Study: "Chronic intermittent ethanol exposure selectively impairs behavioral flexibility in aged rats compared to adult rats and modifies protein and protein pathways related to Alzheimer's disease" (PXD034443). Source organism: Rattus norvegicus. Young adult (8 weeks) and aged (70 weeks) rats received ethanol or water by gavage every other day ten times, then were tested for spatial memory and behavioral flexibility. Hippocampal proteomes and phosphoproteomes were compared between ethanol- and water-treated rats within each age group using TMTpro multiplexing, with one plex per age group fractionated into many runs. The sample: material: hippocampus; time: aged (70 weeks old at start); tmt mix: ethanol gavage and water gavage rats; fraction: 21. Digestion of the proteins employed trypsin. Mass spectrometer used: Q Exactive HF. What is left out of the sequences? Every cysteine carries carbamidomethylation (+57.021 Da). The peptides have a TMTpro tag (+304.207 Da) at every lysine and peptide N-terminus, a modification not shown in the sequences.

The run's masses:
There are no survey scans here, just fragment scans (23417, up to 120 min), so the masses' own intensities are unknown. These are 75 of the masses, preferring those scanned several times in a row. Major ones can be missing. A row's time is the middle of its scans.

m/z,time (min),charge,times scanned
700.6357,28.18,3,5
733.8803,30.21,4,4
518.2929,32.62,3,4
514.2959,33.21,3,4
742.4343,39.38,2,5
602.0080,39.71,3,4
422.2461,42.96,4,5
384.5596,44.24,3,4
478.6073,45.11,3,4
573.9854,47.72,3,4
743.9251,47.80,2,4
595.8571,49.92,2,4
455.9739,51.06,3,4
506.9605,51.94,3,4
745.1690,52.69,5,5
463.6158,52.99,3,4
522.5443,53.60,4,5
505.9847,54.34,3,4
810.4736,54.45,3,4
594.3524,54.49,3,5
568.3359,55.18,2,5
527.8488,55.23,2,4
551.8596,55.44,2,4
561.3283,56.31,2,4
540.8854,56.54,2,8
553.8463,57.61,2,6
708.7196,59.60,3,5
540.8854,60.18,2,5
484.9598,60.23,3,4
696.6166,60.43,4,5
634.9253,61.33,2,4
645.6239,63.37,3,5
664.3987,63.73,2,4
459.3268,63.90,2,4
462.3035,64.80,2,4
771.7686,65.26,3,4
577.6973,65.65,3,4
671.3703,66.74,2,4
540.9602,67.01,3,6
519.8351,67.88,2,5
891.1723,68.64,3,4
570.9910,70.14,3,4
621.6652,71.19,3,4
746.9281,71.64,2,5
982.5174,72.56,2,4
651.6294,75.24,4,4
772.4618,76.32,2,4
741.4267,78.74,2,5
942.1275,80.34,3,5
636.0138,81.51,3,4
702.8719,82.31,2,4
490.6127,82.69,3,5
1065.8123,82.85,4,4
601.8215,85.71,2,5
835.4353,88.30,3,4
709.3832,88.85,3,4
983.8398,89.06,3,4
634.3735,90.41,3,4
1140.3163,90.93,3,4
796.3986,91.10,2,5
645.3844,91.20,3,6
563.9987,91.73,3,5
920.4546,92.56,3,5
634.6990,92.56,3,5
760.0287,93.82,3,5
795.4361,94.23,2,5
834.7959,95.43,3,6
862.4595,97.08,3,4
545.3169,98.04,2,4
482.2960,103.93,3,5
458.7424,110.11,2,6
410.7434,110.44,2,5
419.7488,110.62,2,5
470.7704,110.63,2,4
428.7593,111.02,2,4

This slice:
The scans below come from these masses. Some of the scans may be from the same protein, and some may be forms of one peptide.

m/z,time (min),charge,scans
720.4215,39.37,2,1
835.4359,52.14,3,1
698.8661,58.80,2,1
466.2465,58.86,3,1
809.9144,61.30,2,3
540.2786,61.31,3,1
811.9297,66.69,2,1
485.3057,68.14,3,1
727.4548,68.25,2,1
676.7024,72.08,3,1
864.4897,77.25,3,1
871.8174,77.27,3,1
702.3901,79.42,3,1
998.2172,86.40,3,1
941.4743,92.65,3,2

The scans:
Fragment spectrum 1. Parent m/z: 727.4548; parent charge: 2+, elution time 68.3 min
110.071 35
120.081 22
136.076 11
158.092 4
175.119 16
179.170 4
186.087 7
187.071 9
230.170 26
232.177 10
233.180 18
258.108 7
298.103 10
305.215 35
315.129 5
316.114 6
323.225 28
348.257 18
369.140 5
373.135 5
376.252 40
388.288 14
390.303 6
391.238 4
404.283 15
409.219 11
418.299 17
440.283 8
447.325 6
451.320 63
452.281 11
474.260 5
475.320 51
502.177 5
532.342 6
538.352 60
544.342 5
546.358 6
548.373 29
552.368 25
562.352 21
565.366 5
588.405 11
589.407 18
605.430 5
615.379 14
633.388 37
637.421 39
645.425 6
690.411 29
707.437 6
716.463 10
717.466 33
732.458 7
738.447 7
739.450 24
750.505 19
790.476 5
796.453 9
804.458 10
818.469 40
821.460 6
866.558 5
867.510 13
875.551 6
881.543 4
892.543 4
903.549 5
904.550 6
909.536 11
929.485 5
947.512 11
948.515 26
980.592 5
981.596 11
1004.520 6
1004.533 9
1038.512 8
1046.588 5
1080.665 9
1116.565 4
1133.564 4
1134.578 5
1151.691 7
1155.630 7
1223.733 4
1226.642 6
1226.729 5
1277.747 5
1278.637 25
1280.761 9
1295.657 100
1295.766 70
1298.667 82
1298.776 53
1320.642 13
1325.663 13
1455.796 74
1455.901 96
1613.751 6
Putative peptide: AVLQWTK [90%]
From: ERO1-like protein alpha (Ero1a, Q8R4A1)
Peak assignments: [(451.320, "y1+"), (475.320, "b2+"), (376.252, "b1+"), (305.215, "whole tag"), (552.368, "y2+"), (348.257, "a1+"), (588.405, "b3+"), (716.463, "b4+"), (738.447, "y3+"), (447.325, "a2+")]

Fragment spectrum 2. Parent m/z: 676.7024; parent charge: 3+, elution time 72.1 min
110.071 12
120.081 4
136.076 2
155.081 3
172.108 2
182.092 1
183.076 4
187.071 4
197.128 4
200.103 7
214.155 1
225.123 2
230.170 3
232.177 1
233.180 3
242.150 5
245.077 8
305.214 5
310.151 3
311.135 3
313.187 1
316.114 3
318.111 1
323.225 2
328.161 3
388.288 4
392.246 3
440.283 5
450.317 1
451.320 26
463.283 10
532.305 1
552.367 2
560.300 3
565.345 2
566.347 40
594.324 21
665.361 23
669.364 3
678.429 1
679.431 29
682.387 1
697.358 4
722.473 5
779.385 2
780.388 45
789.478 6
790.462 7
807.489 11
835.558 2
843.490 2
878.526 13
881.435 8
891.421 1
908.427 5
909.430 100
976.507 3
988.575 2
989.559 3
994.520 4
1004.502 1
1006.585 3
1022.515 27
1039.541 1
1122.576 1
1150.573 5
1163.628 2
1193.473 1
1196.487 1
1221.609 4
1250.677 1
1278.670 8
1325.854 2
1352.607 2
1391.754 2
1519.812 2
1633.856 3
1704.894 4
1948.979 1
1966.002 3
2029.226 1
Putative peptide: SAMADEIQAQLDK [99%]
From: Spectrin, beta, non-erythrocytic 4 (Sptbn4, A0A0G2K677)
Peak assignments: [(909.430, "b6+"), (780.388, "b5+"), (566.347, "y2+"), (679.431, "y3+"), (1022.515, "b7+"), (451.320, "y1+"), (665.361, "b4+"), (594.324, "b3+"), (878.526, "y5+"), (807.489, "y4+"), (463.283, "b2+"), (881.435, "a6+"), (245.077, "internal-DE"), (790.462, "y4-NH3+"), (200.103, "internal-QA"), (789.478, "y4-H2O+"), (305.214, "whole tag"), (1150.573, "b8+"), (242.150, "internal-IQ"), (1221.609, "b9+"), (187.071, "internal-AD"), (994.520, "a7+"), (989.559, "y6-NH3+"), (392.246, "b1+"), (1006.585, "y6+"), (316.114, "internal-ADE"), (328.161, "internal-QAQ"), (988.575, "y6-H2O+"), (172.108, "internal-QA-CO"), (214.155, "internal-IQ-CO"), (1004.502, "b7-H2O+"), (318.111, "internal-MAD"), (1122.576, "a8+"), (313.187, "internal-IQA"), (891.421, "b6-H2O+")]

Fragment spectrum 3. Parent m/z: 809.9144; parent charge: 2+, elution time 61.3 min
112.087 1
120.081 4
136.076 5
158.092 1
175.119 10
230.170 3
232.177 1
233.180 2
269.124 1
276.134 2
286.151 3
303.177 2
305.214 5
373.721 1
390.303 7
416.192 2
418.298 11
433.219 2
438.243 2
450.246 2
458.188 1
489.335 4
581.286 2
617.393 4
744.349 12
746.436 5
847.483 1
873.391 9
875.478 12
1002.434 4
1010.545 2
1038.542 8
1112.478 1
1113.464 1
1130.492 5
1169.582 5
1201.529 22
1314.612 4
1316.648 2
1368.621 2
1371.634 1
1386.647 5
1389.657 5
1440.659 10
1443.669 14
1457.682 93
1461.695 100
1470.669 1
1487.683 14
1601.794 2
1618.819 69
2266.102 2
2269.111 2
Putative peptide: IAQEEYMFQR [99%]
From: Connector enhancer of kinase suppressor of ras 2 (Cnksr2, Q9Z1T4)
Peak assignments: [(1618.819, "parent+"), (1201.529, "y9+"), (875.478, "b5+"), (744.349, "y5+"), (418.298, "b1+"), (175.119, "y1+"), (873.391, "y6+"), (1038.542, "b6+"), (390.303, "a1+"), (305.214, "whole tag"), (1130.492, "y8+"), (136.076, "Imm-Y"), (1169.582, "b7+"), (746.436, "b4+"), (120.081, "Imm-F"), (489.335, "b2+"), (617.393, "b3+"), (1002.434, "y7+"), (286.151, "y2-NH3+"), (433.219, "y3-NH3+"), (581.286, "y4+"), (450.246, "y3+"), (1316.648, "b8+"), (1010.545, "a6+"), (303.177, "y2+"), (112.087, "Imm-R-NH3"), (158.092, "y1-NH3+"), (847.483, "a5+"), (1113.464, "y8-NH3+"), (458.188, "internal-AQEE"), (1112.478, "y8-H2O+")]

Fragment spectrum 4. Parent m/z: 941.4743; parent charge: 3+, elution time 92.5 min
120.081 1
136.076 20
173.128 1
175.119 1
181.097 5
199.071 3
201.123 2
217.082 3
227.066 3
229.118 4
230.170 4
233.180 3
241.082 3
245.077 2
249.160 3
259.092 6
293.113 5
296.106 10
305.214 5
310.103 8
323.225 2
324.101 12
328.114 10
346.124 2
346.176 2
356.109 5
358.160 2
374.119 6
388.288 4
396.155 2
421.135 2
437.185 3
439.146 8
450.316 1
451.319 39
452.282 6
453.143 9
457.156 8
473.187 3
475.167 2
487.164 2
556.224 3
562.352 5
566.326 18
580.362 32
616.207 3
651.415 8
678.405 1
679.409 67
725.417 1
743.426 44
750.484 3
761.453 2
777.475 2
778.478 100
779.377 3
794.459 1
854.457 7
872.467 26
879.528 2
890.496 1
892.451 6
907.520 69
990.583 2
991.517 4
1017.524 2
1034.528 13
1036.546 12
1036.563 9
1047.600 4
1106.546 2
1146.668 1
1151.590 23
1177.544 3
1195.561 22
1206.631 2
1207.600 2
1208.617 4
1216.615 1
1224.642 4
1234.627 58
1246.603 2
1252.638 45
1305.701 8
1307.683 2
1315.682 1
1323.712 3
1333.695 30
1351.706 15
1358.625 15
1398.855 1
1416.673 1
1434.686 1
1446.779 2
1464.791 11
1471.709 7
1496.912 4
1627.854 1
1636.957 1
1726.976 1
Putative peptide: FNIVEEDTVLYCYEYEK [99%]
From: Connector enhancer of kinase suppressor of ras 2 (Cnksr2, Q9Z1T4)
Peak assignments: [(778.478, "b4+"), (907.520, "b5+"), (679.409, "b3+"), (1234.627, "b8-H2O+"), (1252.638, "b8+"), (743.426, "y3+"), (451.319, "y1+"), (580.362, "y2+"), (1333.695, "b9-H2O+"), (872.467, "y4+"), (1151.590, "b7+"), (1195.561, "y6+"), (136.076, "Imm-Y"), (566.326, "b2+"), (1351.706, "b9+"), (1358.625, "y7+"), (324.101, "internal-YC"), (1464.791, "b10+"), (296.106, "internal-YC-CO"), (328.114, "internal-EDT-H2O"), (1036.563, "b6+"), (453.143, "internal-CYE"), (651.415, "a3+"), (854.457, "y4-H2O+"), (1471.709, "y8+"), (259.092, "internal-EE"), (452.282, "b1+"), (374.119, "internal-EED"), (305.214, "whole tag"), (562.352, "y2-H2O+"), (356.109, "internal-EED-H2O"), (293.113, "internal-YE"), (229.118, "internal-VE"), (1224.642, "a8+"), (1177.544, "y6-H2O+"), (241.082, "internal-EE-H2O"), (199.071, "internal-DT-H2O"), (437.185, "internal-LYC"), (1323.712, "a9+"), (217.082, "internal-DT"), (616.207, "internal-YCYE"), (227.066, "internal-ED-H2O"), (473.187, "internal-VEED"), (750.484, "a4+"), (487.164, "internal-YCY"), (358.160, "internal-VEE"), (346.124, "internal-EDT"), (245.077, "internal-ED"), (201.123, "internal-TV"), (1017.524, "y5-H2O+"), (1446.779, "b10-H2O+"), (475.167, "internal-EEDT"), (879.528, "a5+"), (761.453, "b4-NH3+"), (173.128, "internal-TV-CO"), (890.496, "b5-NH3+"), (725.417, "y3-H2O+"), (1627.854, "b11+"), (120.081, "Imm-F")]

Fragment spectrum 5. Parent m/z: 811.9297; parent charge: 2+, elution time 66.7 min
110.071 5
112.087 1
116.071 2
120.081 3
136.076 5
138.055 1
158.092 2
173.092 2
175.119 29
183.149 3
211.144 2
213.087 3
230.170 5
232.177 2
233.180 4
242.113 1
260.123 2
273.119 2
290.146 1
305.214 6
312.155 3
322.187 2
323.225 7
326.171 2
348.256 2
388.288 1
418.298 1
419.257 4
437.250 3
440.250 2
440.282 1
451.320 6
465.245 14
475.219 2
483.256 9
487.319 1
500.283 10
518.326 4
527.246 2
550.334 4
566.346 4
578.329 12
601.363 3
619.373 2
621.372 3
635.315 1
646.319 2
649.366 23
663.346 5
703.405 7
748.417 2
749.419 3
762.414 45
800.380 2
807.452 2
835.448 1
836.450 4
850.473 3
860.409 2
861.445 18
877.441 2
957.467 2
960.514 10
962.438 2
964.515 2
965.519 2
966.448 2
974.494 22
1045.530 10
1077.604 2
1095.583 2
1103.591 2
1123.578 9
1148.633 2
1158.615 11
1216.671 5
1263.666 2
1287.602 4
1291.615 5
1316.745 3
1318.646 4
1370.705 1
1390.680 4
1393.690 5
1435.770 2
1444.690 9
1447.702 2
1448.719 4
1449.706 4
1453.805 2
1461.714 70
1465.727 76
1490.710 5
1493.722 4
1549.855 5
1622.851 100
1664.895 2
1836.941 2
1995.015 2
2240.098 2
Putative peptide: CLAPDVYPIDR [99%]
From: Vascular cell adhesion protein 1 (Vcam1, P29534)
Peak assignments: [(1622.851, "parent+"), (762.414, "y6+"), (175.119, "y1+"), (649.366, "b3+"), (974.494, "y8+"), (861.445, "b5+"), (465.245, "b1+"), (578.329, "b2+"), (1158.615, "y10+"), (1045.530, "y9+"), (960.514, "b6+"), (500.283, "y4+"), (483.256, "y4-NH3+"), (1123.578, "b7+"), (305.214, "whole tag"), (663.346, "y5+"), (136.076, "Imm-Y"), (550.334, "a2+"), (437.250, "a1+"), (621.372, "a3+"), (312.155, "internal-PDV"), (273.119, "y2-NH3+"), (326.171, "internal-PID"), (646.319, "y5-NH3+"), (158.092, "y1-NH3+"), (475.219, "internal-PDVY"), (877.441, "y7+"), (957.467, "y8-NH3+"), (1095.583, "a7+"), (860.409, "y7-NH3+"), (290.146, "y2+"), (112.087, "Imm-R-NH3")]

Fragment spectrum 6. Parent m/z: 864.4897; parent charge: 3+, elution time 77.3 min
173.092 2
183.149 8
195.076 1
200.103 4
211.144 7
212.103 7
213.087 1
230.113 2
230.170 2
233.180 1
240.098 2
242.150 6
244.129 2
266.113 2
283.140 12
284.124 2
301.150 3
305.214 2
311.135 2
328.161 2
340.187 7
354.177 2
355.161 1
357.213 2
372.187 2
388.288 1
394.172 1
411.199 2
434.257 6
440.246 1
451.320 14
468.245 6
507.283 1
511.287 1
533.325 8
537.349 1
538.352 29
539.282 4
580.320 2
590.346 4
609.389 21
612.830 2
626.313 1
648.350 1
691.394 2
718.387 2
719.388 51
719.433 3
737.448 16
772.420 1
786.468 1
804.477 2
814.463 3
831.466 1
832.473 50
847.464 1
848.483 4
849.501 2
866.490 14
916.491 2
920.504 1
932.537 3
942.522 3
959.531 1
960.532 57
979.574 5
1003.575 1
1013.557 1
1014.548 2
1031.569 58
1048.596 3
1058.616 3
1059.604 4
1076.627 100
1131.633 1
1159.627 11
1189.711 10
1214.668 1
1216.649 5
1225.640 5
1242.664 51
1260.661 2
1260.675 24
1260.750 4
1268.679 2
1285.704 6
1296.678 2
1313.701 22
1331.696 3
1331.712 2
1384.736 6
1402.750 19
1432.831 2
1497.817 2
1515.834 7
Putative peptide: EVGELQAQTAALPLEQASK [99%]
From: Spectrin, beta, non-erythrocytic 4 (Sptbn4, A0A0G2K677)
Peak assignments: [(1076.627, "y7+"), (1031.569, "b7+"), (960.532, "b6+"), (1242.664, "b9-H2O+"), (719.388, "b4+"), (832.473, "b5+"), (538.352, "y2+"), (1260.675, "b9+"), (1313.701, "b10-H2O+"), (609.389, "y3+"), (1402.750, "b11+"), (737.448, "y4+"), (866.490, "y5+"), (451.320, "y1+"), (283.140, "internal-AQT-H2O"), (1159.627, "b8+"), (1189.711, "y8+"), (183.149, "internal-LP-CO"), (533.325, "b2+"), (340.187, "internal-PLE"), (211.144, "internal-LP"), (1515.834, "b12+"), (212.103, "internal-QT-H2O"), (242.150, "internal-LQ"), (434.257, "b1+"), (468.245, "internal-PLEQ"), (1384.736, "b11-H2O+"), (979.574, "y6+"), (848.483, "y5-H2O+"), (200.103, "internal-QA"), (590.346, "b3+"), (1260.750, "y9+"), (1059.604, "y7-NH3+"), (539.282, "internal-PLEQA"), (942.522, "b6-H2O+"), (719.433, "y4-H2O+"), (301.150, "internal-AQT"), (1058.616, "y7-H2O+"), (932.537, "a6+"), (814.463, "b5-H2O+"), (244.129, "internal-TAA"), (305.214, "whole tag"), (328.161, "internal-QAQ"), (230.113, "internal-QT"), (173.092, "internal-TA"), (804.477, "a5+"), (691.394, "a4+"), (1014.548, "b7-NH3+"), (372.187, "internal-AQTA"), (1331.712, "b10+"), (357.213, "internal-TAAL"), (1432.831, "y11+"), (1497.817, "b12-H2O+"), (1131.633, "a8+"), (626.313, "internal-PLEQAS"), (1013.557, "b7-H2O+"), (1003.575, "a7+")]

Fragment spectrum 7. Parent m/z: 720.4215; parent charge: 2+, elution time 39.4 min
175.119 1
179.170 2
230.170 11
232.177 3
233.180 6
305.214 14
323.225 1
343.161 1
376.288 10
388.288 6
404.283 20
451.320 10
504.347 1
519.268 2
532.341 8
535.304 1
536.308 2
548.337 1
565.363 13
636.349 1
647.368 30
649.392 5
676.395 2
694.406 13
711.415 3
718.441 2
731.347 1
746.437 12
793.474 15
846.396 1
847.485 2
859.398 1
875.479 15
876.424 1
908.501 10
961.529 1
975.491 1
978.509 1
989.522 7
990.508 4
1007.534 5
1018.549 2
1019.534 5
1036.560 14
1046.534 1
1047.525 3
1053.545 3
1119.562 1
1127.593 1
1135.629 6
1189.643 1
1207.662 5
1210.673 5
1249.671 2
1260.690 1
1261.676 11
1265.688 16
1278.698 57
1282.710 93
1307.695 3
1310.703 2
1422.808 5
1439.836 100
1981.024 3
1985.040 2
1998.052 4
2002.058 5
Putative peptide: VQDVENK [99%]
From: ERO1-like protein alpha (Ero1a, Q8R4A1)
Peak assignments: [(1439.836, "parent+"), (647.368, "b3+"), (404.283, "b1+"), (875.479, "b5+"), (793.474, "y4+"), (1036.560, "y6+"), (305.214, "whole tag"), (694.406, "y3+"), (565.363, "y2+"), (746.437, "b4+"), (908.501, "y5+"), (376.288, "a1+"), (451.320, "y1+"), (532.341, "b2+"), (989.522, "b6+"), (1019.534, "y6-NH3+"), (711.415, "parent-H2O++"), (847.485, "a5+"), (1018.549, "y6-H2O+"), (718.441, "a4+"), (676.395, "y3-H2O+"), (343.161, "internal-QDV"), (548.337, "y2-NH3+"), (504.347, "a2+"), (961.529, "a6+")]

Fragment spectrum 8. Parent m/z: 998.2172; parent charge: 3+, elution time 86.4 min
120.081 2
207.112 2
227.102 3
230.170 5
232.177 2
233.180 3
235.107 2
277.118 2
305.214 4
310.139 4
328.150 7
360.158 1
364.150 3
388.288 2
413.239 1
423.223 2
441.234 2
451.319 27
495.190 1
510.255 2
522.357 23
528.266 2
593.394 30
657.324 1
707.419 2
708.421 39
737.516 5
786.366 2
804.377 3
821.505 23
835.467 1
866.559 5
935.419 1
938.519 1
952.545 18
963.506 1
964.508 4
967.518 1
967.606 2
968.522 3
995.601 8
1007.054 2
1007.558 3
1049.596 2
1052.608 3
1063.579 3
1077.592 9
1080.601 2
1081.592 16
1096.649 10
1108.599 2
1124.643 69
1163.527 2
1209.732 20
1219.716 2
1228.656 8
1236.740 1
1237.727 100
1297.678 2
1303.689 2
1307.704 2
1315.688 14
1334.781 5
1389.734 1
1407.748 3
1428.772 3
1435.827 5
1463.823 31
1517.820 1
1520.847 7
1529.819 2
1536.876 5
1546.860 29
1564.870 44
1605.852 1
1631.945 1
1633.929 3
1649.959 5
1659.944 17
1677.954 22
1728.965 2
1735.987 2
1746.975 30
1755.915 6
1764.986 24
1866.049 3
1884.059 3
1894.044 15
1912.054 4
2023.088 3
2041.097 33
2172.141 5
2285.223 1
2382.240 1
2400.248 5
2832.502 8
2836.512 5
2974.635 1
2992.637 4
Putative peptide: KEEEIPETISFEMLDAAK [99%]
From: Protein FAM162A (Fam162a, Q4QQV3)
Peak assignments: [(1237.727, "b5+"), (1124.643, "b4+"), (1564.870, "b8+"), (708.421, "y4+"), (2041.097, "b12+"), (1463.823, "b7+"), (593.394, "y3+"), (1746.975, "b10-H2O+"), (1546.860, "b8-H2O+"), (451.319, "y1+"), (1764.986, "b10+"), (821.505, "y5+"), (522.357, "y2+"), (1677.954, "b9+"), (1209.732, "a5+"), (952.545, "y6+"), (1659.944, "b9-H2O+"), (1081.592, "y7+"), (1894.044, "b11-H2O+"), (1315.688, "y9+"), (1096.649, "a4+"), (995.601, "b3+"), (1228.656, "y8+"), (328.150, "internal-PET"), (1755.915, "y13+"), (1536.876, "a8+"), (1334.781, "b6+"), (2172.141, "b13+"), (737.516, "b1+"), (866.559, "b2+"), (1435.827, "a7+"), (1649.959, "a9+"), (2400.248, "b15+"), (305.214, "whole tag"), (310.139, "internal-PET-H2O"), (1912.054, "b11+"), (2992.637, "parent+"), (2023.088, "b12-H2O+"), (1884.059, "a11+"), (227.102, "internal-PE"), (1063.579, "y7-H2O+"), (364.150, "internal-SFE"), (1428.772, "y10+"), (120.081, "Imm-F"), (277.118, "internal-FE"), (441.234, "internal-IPET"), (528.266, "internal-PETIS"), (1529.819, "y11+"), (207.112, "internal-SF-CO"), (235.107, "internal-SF"), (1297.678, "y9-H2O+"), (1219.716, "b5-H2O+"), (967.606, "a3+"), (495.190, "internal-SFEM"), (2285.223, "b14+"), (360.158, "internal-MLD"), (2382.240, "b15-H2O+")]

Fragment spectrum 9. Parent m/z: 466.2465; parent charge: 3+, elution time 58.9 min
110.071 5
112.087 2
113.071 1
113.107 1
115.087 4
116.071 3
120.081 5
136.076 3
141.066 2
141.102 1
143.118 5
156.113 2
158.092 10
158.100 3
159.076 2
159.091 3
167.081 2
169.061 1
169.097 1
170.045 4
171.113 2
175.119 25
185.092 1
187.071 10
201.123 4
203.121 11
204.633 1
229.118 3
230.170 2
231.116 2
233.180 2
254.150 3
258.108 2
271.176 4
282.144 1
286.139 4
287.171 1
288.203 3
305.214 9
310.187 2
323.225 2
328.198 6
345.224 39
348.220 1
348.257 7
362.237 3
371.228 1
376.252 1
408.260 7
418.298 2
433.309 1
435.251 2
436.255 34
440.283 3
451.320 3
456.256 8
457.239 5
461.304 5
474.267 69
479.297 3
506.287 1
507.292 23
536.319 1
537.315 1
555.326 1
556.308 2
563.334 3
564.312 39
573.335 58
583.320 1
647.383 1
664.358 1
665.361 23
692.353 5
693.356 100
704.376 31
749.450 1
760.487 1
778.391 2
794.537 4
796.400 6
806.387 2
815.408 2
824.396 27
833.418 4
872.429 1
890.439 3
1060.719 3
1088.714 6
Putative peptide: MAGEMVEGLR [99%]
From: Fractalkine (Cx3cl1, O55145)
Peak assignments: [(693.356, "b4+"), (474.267, "y4+"), (573.335, "y5+"), (345.224, "y3+"), (564.312, "b3+"), (436.255, "b1+"), (704.376, "y6+"), (824.396, "b5+"), (175.119, "y1+"), (665.361, "a4+"), (507.292, "b2+"), (203.121, "internal-MV-CO"), (158.092, "y1-NH3+"), (187.071, "internal-GE"), (305.214, "whole tag"), (456.256, "y4-H2O+"), (408.260, "a1+"), (796.400, "a5+"), (328.198, "y3-NH3+"), (457.239, "y4-NH3+"), (143.118, "internal-GL-CO"), (833.418, "y7+"), (271.176, "y2-NH3+"), (286.139, "internal-VEG"), (201.123, "internal-VE-CO"), (229.118, "internal-VE"), (890.439, "y8+"), (479.297, "a2+"), (288.203, "y2+"), (815.408, "y7-H2O+"), (556.308, "y5-NH3+"), (112.087, "Imm-R-NH3"), (231.116, "internal-MV"), (171.113, "internal-GL"), (258.108, "internal-AGE"), (159.076, "internal-GE-CO"), (806.387, "b5-H2O+"), (169.061, "internal-GE-H2O"), (872.429, "y8-H2O+"), (555.326, "y5-H2O+"), (287.171, "y5++"), (536.319, "a3+")]

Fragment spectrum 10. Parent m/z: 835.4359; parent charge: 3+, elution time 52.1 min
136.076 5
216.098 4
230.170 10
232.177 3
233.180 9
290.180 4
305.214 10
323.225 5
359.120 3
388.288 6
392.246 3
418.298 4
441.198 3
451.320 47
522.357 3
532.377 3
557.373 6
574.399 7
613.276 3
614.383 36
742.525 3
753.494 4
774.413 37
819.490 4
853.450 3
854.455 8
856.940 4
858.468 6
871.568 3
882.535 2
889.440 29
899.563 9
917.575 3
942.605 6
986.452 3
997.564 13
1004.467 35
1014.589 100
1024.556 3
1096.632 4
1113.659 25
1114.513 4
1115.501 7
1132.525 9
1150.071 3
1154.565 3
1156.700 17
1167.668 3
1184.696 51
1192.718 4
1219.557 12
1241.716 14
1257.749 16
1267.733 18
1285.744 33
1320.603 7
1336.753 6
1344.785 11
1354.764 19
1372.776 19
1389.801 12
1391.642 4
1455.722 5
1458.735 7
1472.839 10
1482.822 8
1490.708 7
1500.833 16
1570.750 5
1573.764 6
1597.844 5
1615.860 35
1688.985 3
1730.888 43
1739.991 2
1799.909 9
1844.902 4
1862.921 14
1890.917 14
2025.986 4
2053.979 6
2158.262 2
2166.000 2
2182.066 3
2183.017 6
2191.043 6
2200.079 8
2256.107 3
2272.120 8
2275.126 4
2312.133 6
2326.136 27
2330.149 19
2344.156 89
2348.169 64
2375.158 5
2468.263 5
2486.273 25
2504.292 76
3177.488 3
Putative peptide: LRPVEDVATSQDDCYK [99%]
From: Beta-secretase 1 (Bace1, P56819)
Peak assignments: [(1014.589, "b6+"), (2504.292, "parent+"), (1184.696, "b8+"), (451.320, "y1+"), (1730.888, "b13+"), (774.413, "y3+"), (614.383, "y2+"), (1615.860, "b12+"), (1004.467, "y5+"), (1285.744, "b9+"), (889.440, "y4+"), (1113.659, "b7+"), (1372.776, "b10+"), (1354.764, "b10-H2O+"), (1267.733, "b9-H2O+"), (1156.700, "a8+"), (1257.749, "a9+"), (1500.833, "b11+"), (1862.921, "a14+"), (1890.917, "b14+"), (997.564, "b6-NH3+"), (1219.557, "y7+"), (1344.785, "a10+"), (1472.839, "a11+"), (305.214, "whole tag"), (899.563, "b5+"), (1132.525, "y6+"), (1482.822, "b11-H2O+"), (574.399, "b2+"), (1320.603, "y8+"), (1490.708, "y10+"), (1115.501, "y6-NH3+"), (557.373, "b2-NH3+"), (2053.979, "b15+"), (1597.844, "b12-H2O+"), (136.076, "Imm-Y"), (2025.986, "a15+"), (1391.642, "y9+"), (418.298, "b1+"), (753.494, "b4-NH3+"), (216.098, "internal-SQ"), (1114.513, "y6-H2O+"), (1096.632, "b7-NH3+"), (856.940, "b13-H2O++"), (1167.668, "b8-NH3+"), (871.568, "a5+"), (359.120, "internal-QDD"), (441.198, "internal-PVED"), (986.452, "y5-H2O+"), (882.535, "b5-NH3+")]

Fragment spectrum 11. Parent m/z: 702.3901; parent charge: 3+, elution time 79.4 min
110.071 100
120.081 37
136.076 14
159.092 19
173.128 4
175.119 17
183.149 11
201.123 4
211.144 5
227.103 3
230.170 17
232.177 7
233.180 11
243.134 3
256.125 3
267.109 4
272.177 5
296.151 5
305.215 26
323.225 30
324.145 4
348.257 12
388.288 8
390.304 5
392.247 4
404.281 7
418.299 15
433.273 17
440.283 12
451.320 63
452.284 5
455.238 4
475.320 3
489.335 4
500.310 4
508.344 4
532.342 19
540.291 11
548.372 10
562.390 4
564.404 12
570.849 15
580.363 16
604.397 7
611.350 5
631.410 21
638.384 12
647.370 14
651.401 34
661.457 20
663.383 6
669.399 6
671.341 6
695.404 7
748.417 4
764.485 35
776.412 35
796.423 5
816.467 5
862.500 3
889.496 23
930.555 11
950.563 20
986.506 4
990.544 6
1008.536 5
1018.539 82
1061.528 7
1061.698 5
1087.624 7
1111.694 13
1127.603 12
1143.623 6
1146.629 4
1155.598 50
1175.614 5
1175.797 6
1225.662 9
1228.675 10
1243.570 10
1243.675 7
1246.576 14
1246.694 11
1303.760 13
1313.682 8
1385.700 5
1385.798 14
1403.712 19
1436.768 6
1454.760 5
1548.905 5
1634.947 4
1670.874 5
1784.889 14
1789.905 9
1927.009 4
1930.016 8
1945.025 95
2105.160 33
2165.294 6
Putative peptide: QVDELEHWIAEK [99%]
From: Spectrin, beta, non-erythrocytic 4 (Sptbn4, A0A0G2K677)
Peak assignments: [(110.071, "Imm-H"), (1018.539, "b6+"), (451.320, "y1+"), (1155.598, "b7+"), (776.412, "b4+"), (764.485, "y4+"), (651.401, "y3+"), (2105.160, "parent+"), (305.215, "whole tag"), (889.496, "b5+"), (950.563, "y5+"), (532.342, "b2+"), (159.092, "Imm-W"), (433.273, "b1+"), (580.363, "y2+"), (647.370, "b3+"), (1127.603, "a7+"), (1087.624, "y6+"), (990.544, "a6+"), (671.341, "b8++"), (1454.760, "b9+"), (748.417, "a4+")]

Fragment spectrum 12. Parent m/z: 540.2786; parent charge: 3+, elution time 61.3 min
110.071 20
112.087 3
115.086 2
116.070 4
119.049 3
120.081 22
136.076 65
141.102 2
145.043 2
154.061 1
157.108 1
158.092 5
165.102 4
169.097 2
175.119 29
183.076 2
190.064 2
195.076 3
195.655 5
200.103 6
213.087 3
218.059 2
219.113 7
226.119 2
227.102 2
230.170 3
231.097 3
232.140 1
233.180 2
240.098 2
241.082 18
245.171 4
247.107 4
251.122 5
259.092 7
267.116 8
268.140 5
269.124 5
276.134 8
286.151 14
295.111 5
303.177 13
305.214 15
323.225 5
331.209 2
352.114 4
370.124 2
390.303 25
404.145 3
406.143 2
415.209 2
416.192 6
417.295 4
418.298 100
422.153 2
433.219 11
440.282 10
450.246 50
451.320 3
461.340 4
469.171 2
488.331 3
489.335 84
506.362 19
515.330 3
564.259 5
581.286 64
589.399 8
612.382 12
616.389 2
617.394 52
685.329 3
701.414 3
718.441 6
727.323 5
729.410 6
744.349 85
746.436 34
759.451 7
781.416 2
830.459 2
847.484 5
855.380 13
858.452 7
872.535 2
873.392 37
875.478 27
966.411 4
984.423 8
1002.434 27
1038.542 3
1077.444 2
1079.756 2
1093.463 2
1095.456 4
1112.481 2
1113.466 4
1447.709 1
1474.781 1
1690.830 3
Same neutral mass as scan 3, in a different charge state and at about the same time. Recurring here: that scan's b6+, y1+, y2+, y3+, y4+, y5+, y6+ and y7+.
Putative peptide: IAQEEYMFQR [99%]
From: Connector enhancer of kinase suppressor of ras 2 (Cnksr2, Q9Z1T4)
Peak assignments: [(418.298, "b1+"), (744.349, "y5+"), (489.335, "b2+"), (136.076, "Imm-Y"), (581.286, "y4+"), (617.394, "b3+"), (450.246, "y3+"), (873.392, "y6+"), (746.436, "b4+"), (175.119, "y1+"), (1002.434, "y7+"), (875.478, "b5+"), (390.303, "a1+"), (120.081, "Imm-F"), (241.082, "internal-EE-H2O"), (305.214, "whole tag"), (286.151, "y2-NH3+"), (855.380, "y6-H2O+"), (303.177, "y2+"), (433.219, "y3-NH3+"), (589.399, "a3+"), (267.116, "internal-YM-CO"), (984.423, "y7-H2O+"), (276.134, "internal-FQ"), (858.452, "b5-NH3+"), (259.092, "internal-EE"), (718.441, "a4+"), (729.410, "b4-NH3+"), (200.103, "internal-AQ"), (295.111, "internal-YM"), (564.259, "y4-NH3+"), (847.484, "a5+"), (158.092, "y1-NH3+"), (727.323, "y5-NH3+"), (461.340, "a2+"), (1113.466, "y8-NH3+"), (404.145, "internal-EEY-H2O"), (1038.542, "b6+"), (112.087, "Imm-R-NH3"), (231.097, "internal-EE-CO"), (422.153, "internal-EEY"), (1112.481, "y8-H2O+"), (157.108, "y1-H2O+")]

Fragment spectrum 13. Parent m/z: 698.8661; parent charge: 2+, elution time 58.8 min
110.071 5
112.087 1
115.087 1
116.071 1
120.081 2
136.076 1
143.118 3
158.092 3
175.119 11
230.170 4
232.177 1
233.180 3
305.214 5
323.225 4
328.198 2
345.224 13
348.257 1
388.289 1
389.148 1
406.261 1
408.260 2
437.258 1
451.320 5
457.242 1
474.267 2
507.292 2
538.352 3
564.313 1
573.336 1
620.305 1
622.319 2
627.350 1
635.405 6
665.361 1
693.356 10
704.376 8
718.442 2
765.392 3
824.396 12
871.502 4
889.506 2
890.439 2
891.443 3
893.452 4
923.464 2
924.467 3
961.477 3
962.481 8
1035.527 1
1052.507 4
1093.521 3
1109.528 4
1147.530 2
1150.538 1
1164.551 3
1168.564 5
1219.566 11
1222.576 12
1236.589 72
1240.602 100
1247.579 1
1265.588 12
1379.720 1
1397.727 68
Same neutral mass as scan 9, at another charge and at about the same time. The peaks in common include that scan's b4+, b5+, y1+, y3+, y4+, y5+, y6+ and y8+.
Putative peptide: MAGEMVEGLR [99%]
From: Fractalkine (Cx3cl1, O55145)
Peak assignments: [(345.224, "y3+"), (824.396, "b5+"), (175.119, "y1+"), (693.356, "b4+"), (704.376, "y6+"), (305.214, "whole tag"), (1052.507, "b7+"), (1109.528, "b8+"), (158.092, "y1-NH3+"), (961.477, "y9+"), (923.464, "b6+"), (408.260, "a1+"), (507.292, "b2+"), (328.198, "y3-NH3+"), (890.439, "y8+"), (474.267, "y4+"), (665.361, "a4+"), (457.242, "y4-NH3+"), (564.313, "b3+"), (573.336, "y5+"), (112.087, "Imm-R-NH3")]

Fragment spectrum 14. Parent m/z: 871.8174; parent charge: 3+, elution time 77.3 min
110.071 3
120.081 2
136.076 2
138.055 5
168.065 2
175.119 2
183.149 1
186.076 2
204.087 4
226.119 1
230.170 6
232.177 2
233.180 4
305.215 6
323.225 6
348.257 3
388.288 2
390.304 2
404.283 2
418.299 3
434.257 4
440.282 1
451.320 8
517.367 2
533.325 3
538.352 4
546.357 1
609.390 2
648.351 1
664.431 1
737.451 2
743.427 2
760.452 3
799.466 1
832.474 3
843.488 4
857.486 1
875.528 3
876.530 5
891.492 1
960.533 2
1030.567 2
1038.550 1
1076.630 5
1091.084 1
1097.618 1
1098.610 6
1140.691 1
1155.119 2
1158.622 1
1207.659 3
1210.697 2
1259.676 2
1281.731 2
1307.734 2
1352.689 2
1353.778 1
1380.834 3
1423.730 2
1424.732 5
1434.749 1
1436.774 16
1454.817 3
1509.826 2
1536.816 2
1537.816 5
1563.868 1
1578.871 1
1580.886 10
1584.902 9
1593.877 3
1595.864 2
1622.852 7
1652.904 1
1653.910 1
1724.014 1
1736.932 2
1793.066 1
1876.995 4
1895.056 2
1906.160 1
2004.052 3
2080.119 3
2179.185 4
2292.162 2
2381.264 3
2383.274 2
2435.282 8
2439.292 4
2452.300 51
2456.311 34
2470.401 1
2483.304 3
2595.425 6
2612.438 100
Putative peptide: unknown

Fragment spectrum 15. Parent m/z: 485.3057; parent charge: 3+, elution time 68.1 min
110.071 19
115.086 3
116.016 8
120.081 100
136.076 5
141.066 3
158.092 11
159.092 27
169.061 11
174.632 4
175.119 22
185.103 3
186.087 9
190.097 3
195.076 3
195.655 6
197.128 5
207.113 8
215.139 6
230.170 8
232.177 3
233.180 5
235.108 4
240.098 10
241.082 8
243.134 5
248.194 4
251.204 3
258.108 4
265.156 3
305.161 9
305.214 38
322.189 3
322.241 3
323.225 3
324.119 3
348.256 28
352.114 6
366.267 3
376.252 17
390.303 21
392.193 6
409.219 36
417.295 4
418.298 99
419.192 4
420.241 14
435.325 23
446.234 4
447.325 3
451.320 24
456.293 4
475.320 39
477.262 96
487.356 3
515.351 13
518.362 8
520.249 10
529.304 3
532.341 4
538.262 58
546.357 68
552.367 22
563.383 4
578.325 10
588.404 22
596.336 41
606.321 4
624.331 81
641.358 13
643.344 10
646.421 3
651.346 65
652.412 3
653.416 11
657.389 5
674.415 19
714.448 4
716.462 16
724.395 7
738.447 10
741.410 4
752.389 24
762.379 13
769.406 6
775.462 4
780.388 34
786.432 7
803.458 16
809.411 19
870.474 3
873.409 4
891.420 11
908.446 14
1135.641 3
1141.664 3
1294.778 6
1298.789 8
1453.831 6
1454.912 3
Same neutral mass as scan 1, in a different charge state and at about the same time. The peaks in common include that scan's b1+, b2+, b3+, b4+, y1+, y2+ and y3+.
Putative peptide: AVLQWTK [90%]
From: ERO1-like protein alpha (Ero1a, Q8R4A1)
Peak assignments: [(475.320, "b2+"), (305.214, "whole tag"), (348.256, "a1+"), (159.092, "Imm-W"), (451.320, "y1+"), (552.367, "y2+"), (588.404, "b3+"), (376.252, "b1+"), (716.462, "b4+"), (738.447, "y3+"), (447.325, "a2+")]

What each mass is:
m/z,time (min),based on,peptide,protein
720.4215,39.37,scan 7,VQDVENK,Ero1a
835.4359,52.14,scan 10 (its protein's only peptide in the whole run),LRPVEDVATSQDDCYK,Bace1 (rests on one peptide)
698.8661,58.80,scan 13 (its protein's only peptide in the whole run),MAGEMVEGLR,Cx3cl1 (rests on one peptide)
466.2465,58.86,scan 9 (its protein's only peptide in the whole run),MAGEMVEGLR,Cx3cl1 (rests on one peptide)
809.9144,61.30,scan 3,IAQEEYMFQR,Cnksr2
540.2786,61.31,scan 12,IAQEEYMFQR,Cnksr2
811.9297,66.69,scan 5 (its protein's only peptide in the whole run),CLAPDVYPIDR,Vcam1 (rests on one peptide)
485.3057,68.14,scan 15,AVLQWTK,Ero1a
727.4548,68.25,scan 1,AVLQWTK,Ero1a
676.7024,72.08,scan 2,SAMADEIQAQLDK,Sptbn4
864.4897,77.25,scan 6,EVGELQAQTAALPLEQASK,Sptbn4
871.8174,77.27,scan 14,not assigned,-
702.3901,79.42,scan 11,QVDELEHWIAEK,Sptbn4
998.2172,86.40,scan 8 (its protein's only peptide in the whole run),KEEEIPETISFEMLDAAK,Fam162a (rests on one peptide)
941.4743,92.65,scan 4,FNIVEEDTVLYCYEYEK,Cnksr2

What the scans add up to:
- Scans 1, 7 and 15: 2 peptides of ERO1-like protein alpha (Ero1a, Q8R4A1). These scans cover residues 150-156 and 331-337 of its 464 residues.
- Scans 2, 6 and 11: 3 peptides of Spectrin, beta, non-erythrocytic 4 (Sptbn4, A0A0G2K677). These scans cover residues 1509-1527, 1779-1790 and 2057-2069 of its 2609 residues.
- Scans 3, 4 and 12: 2 peptides of Connector enhancer of kinase suppressor of ras 2 (Cnksr2, Q9Z1T4). These scans cover residues 403-419 and 477-486 of its 1032 residues.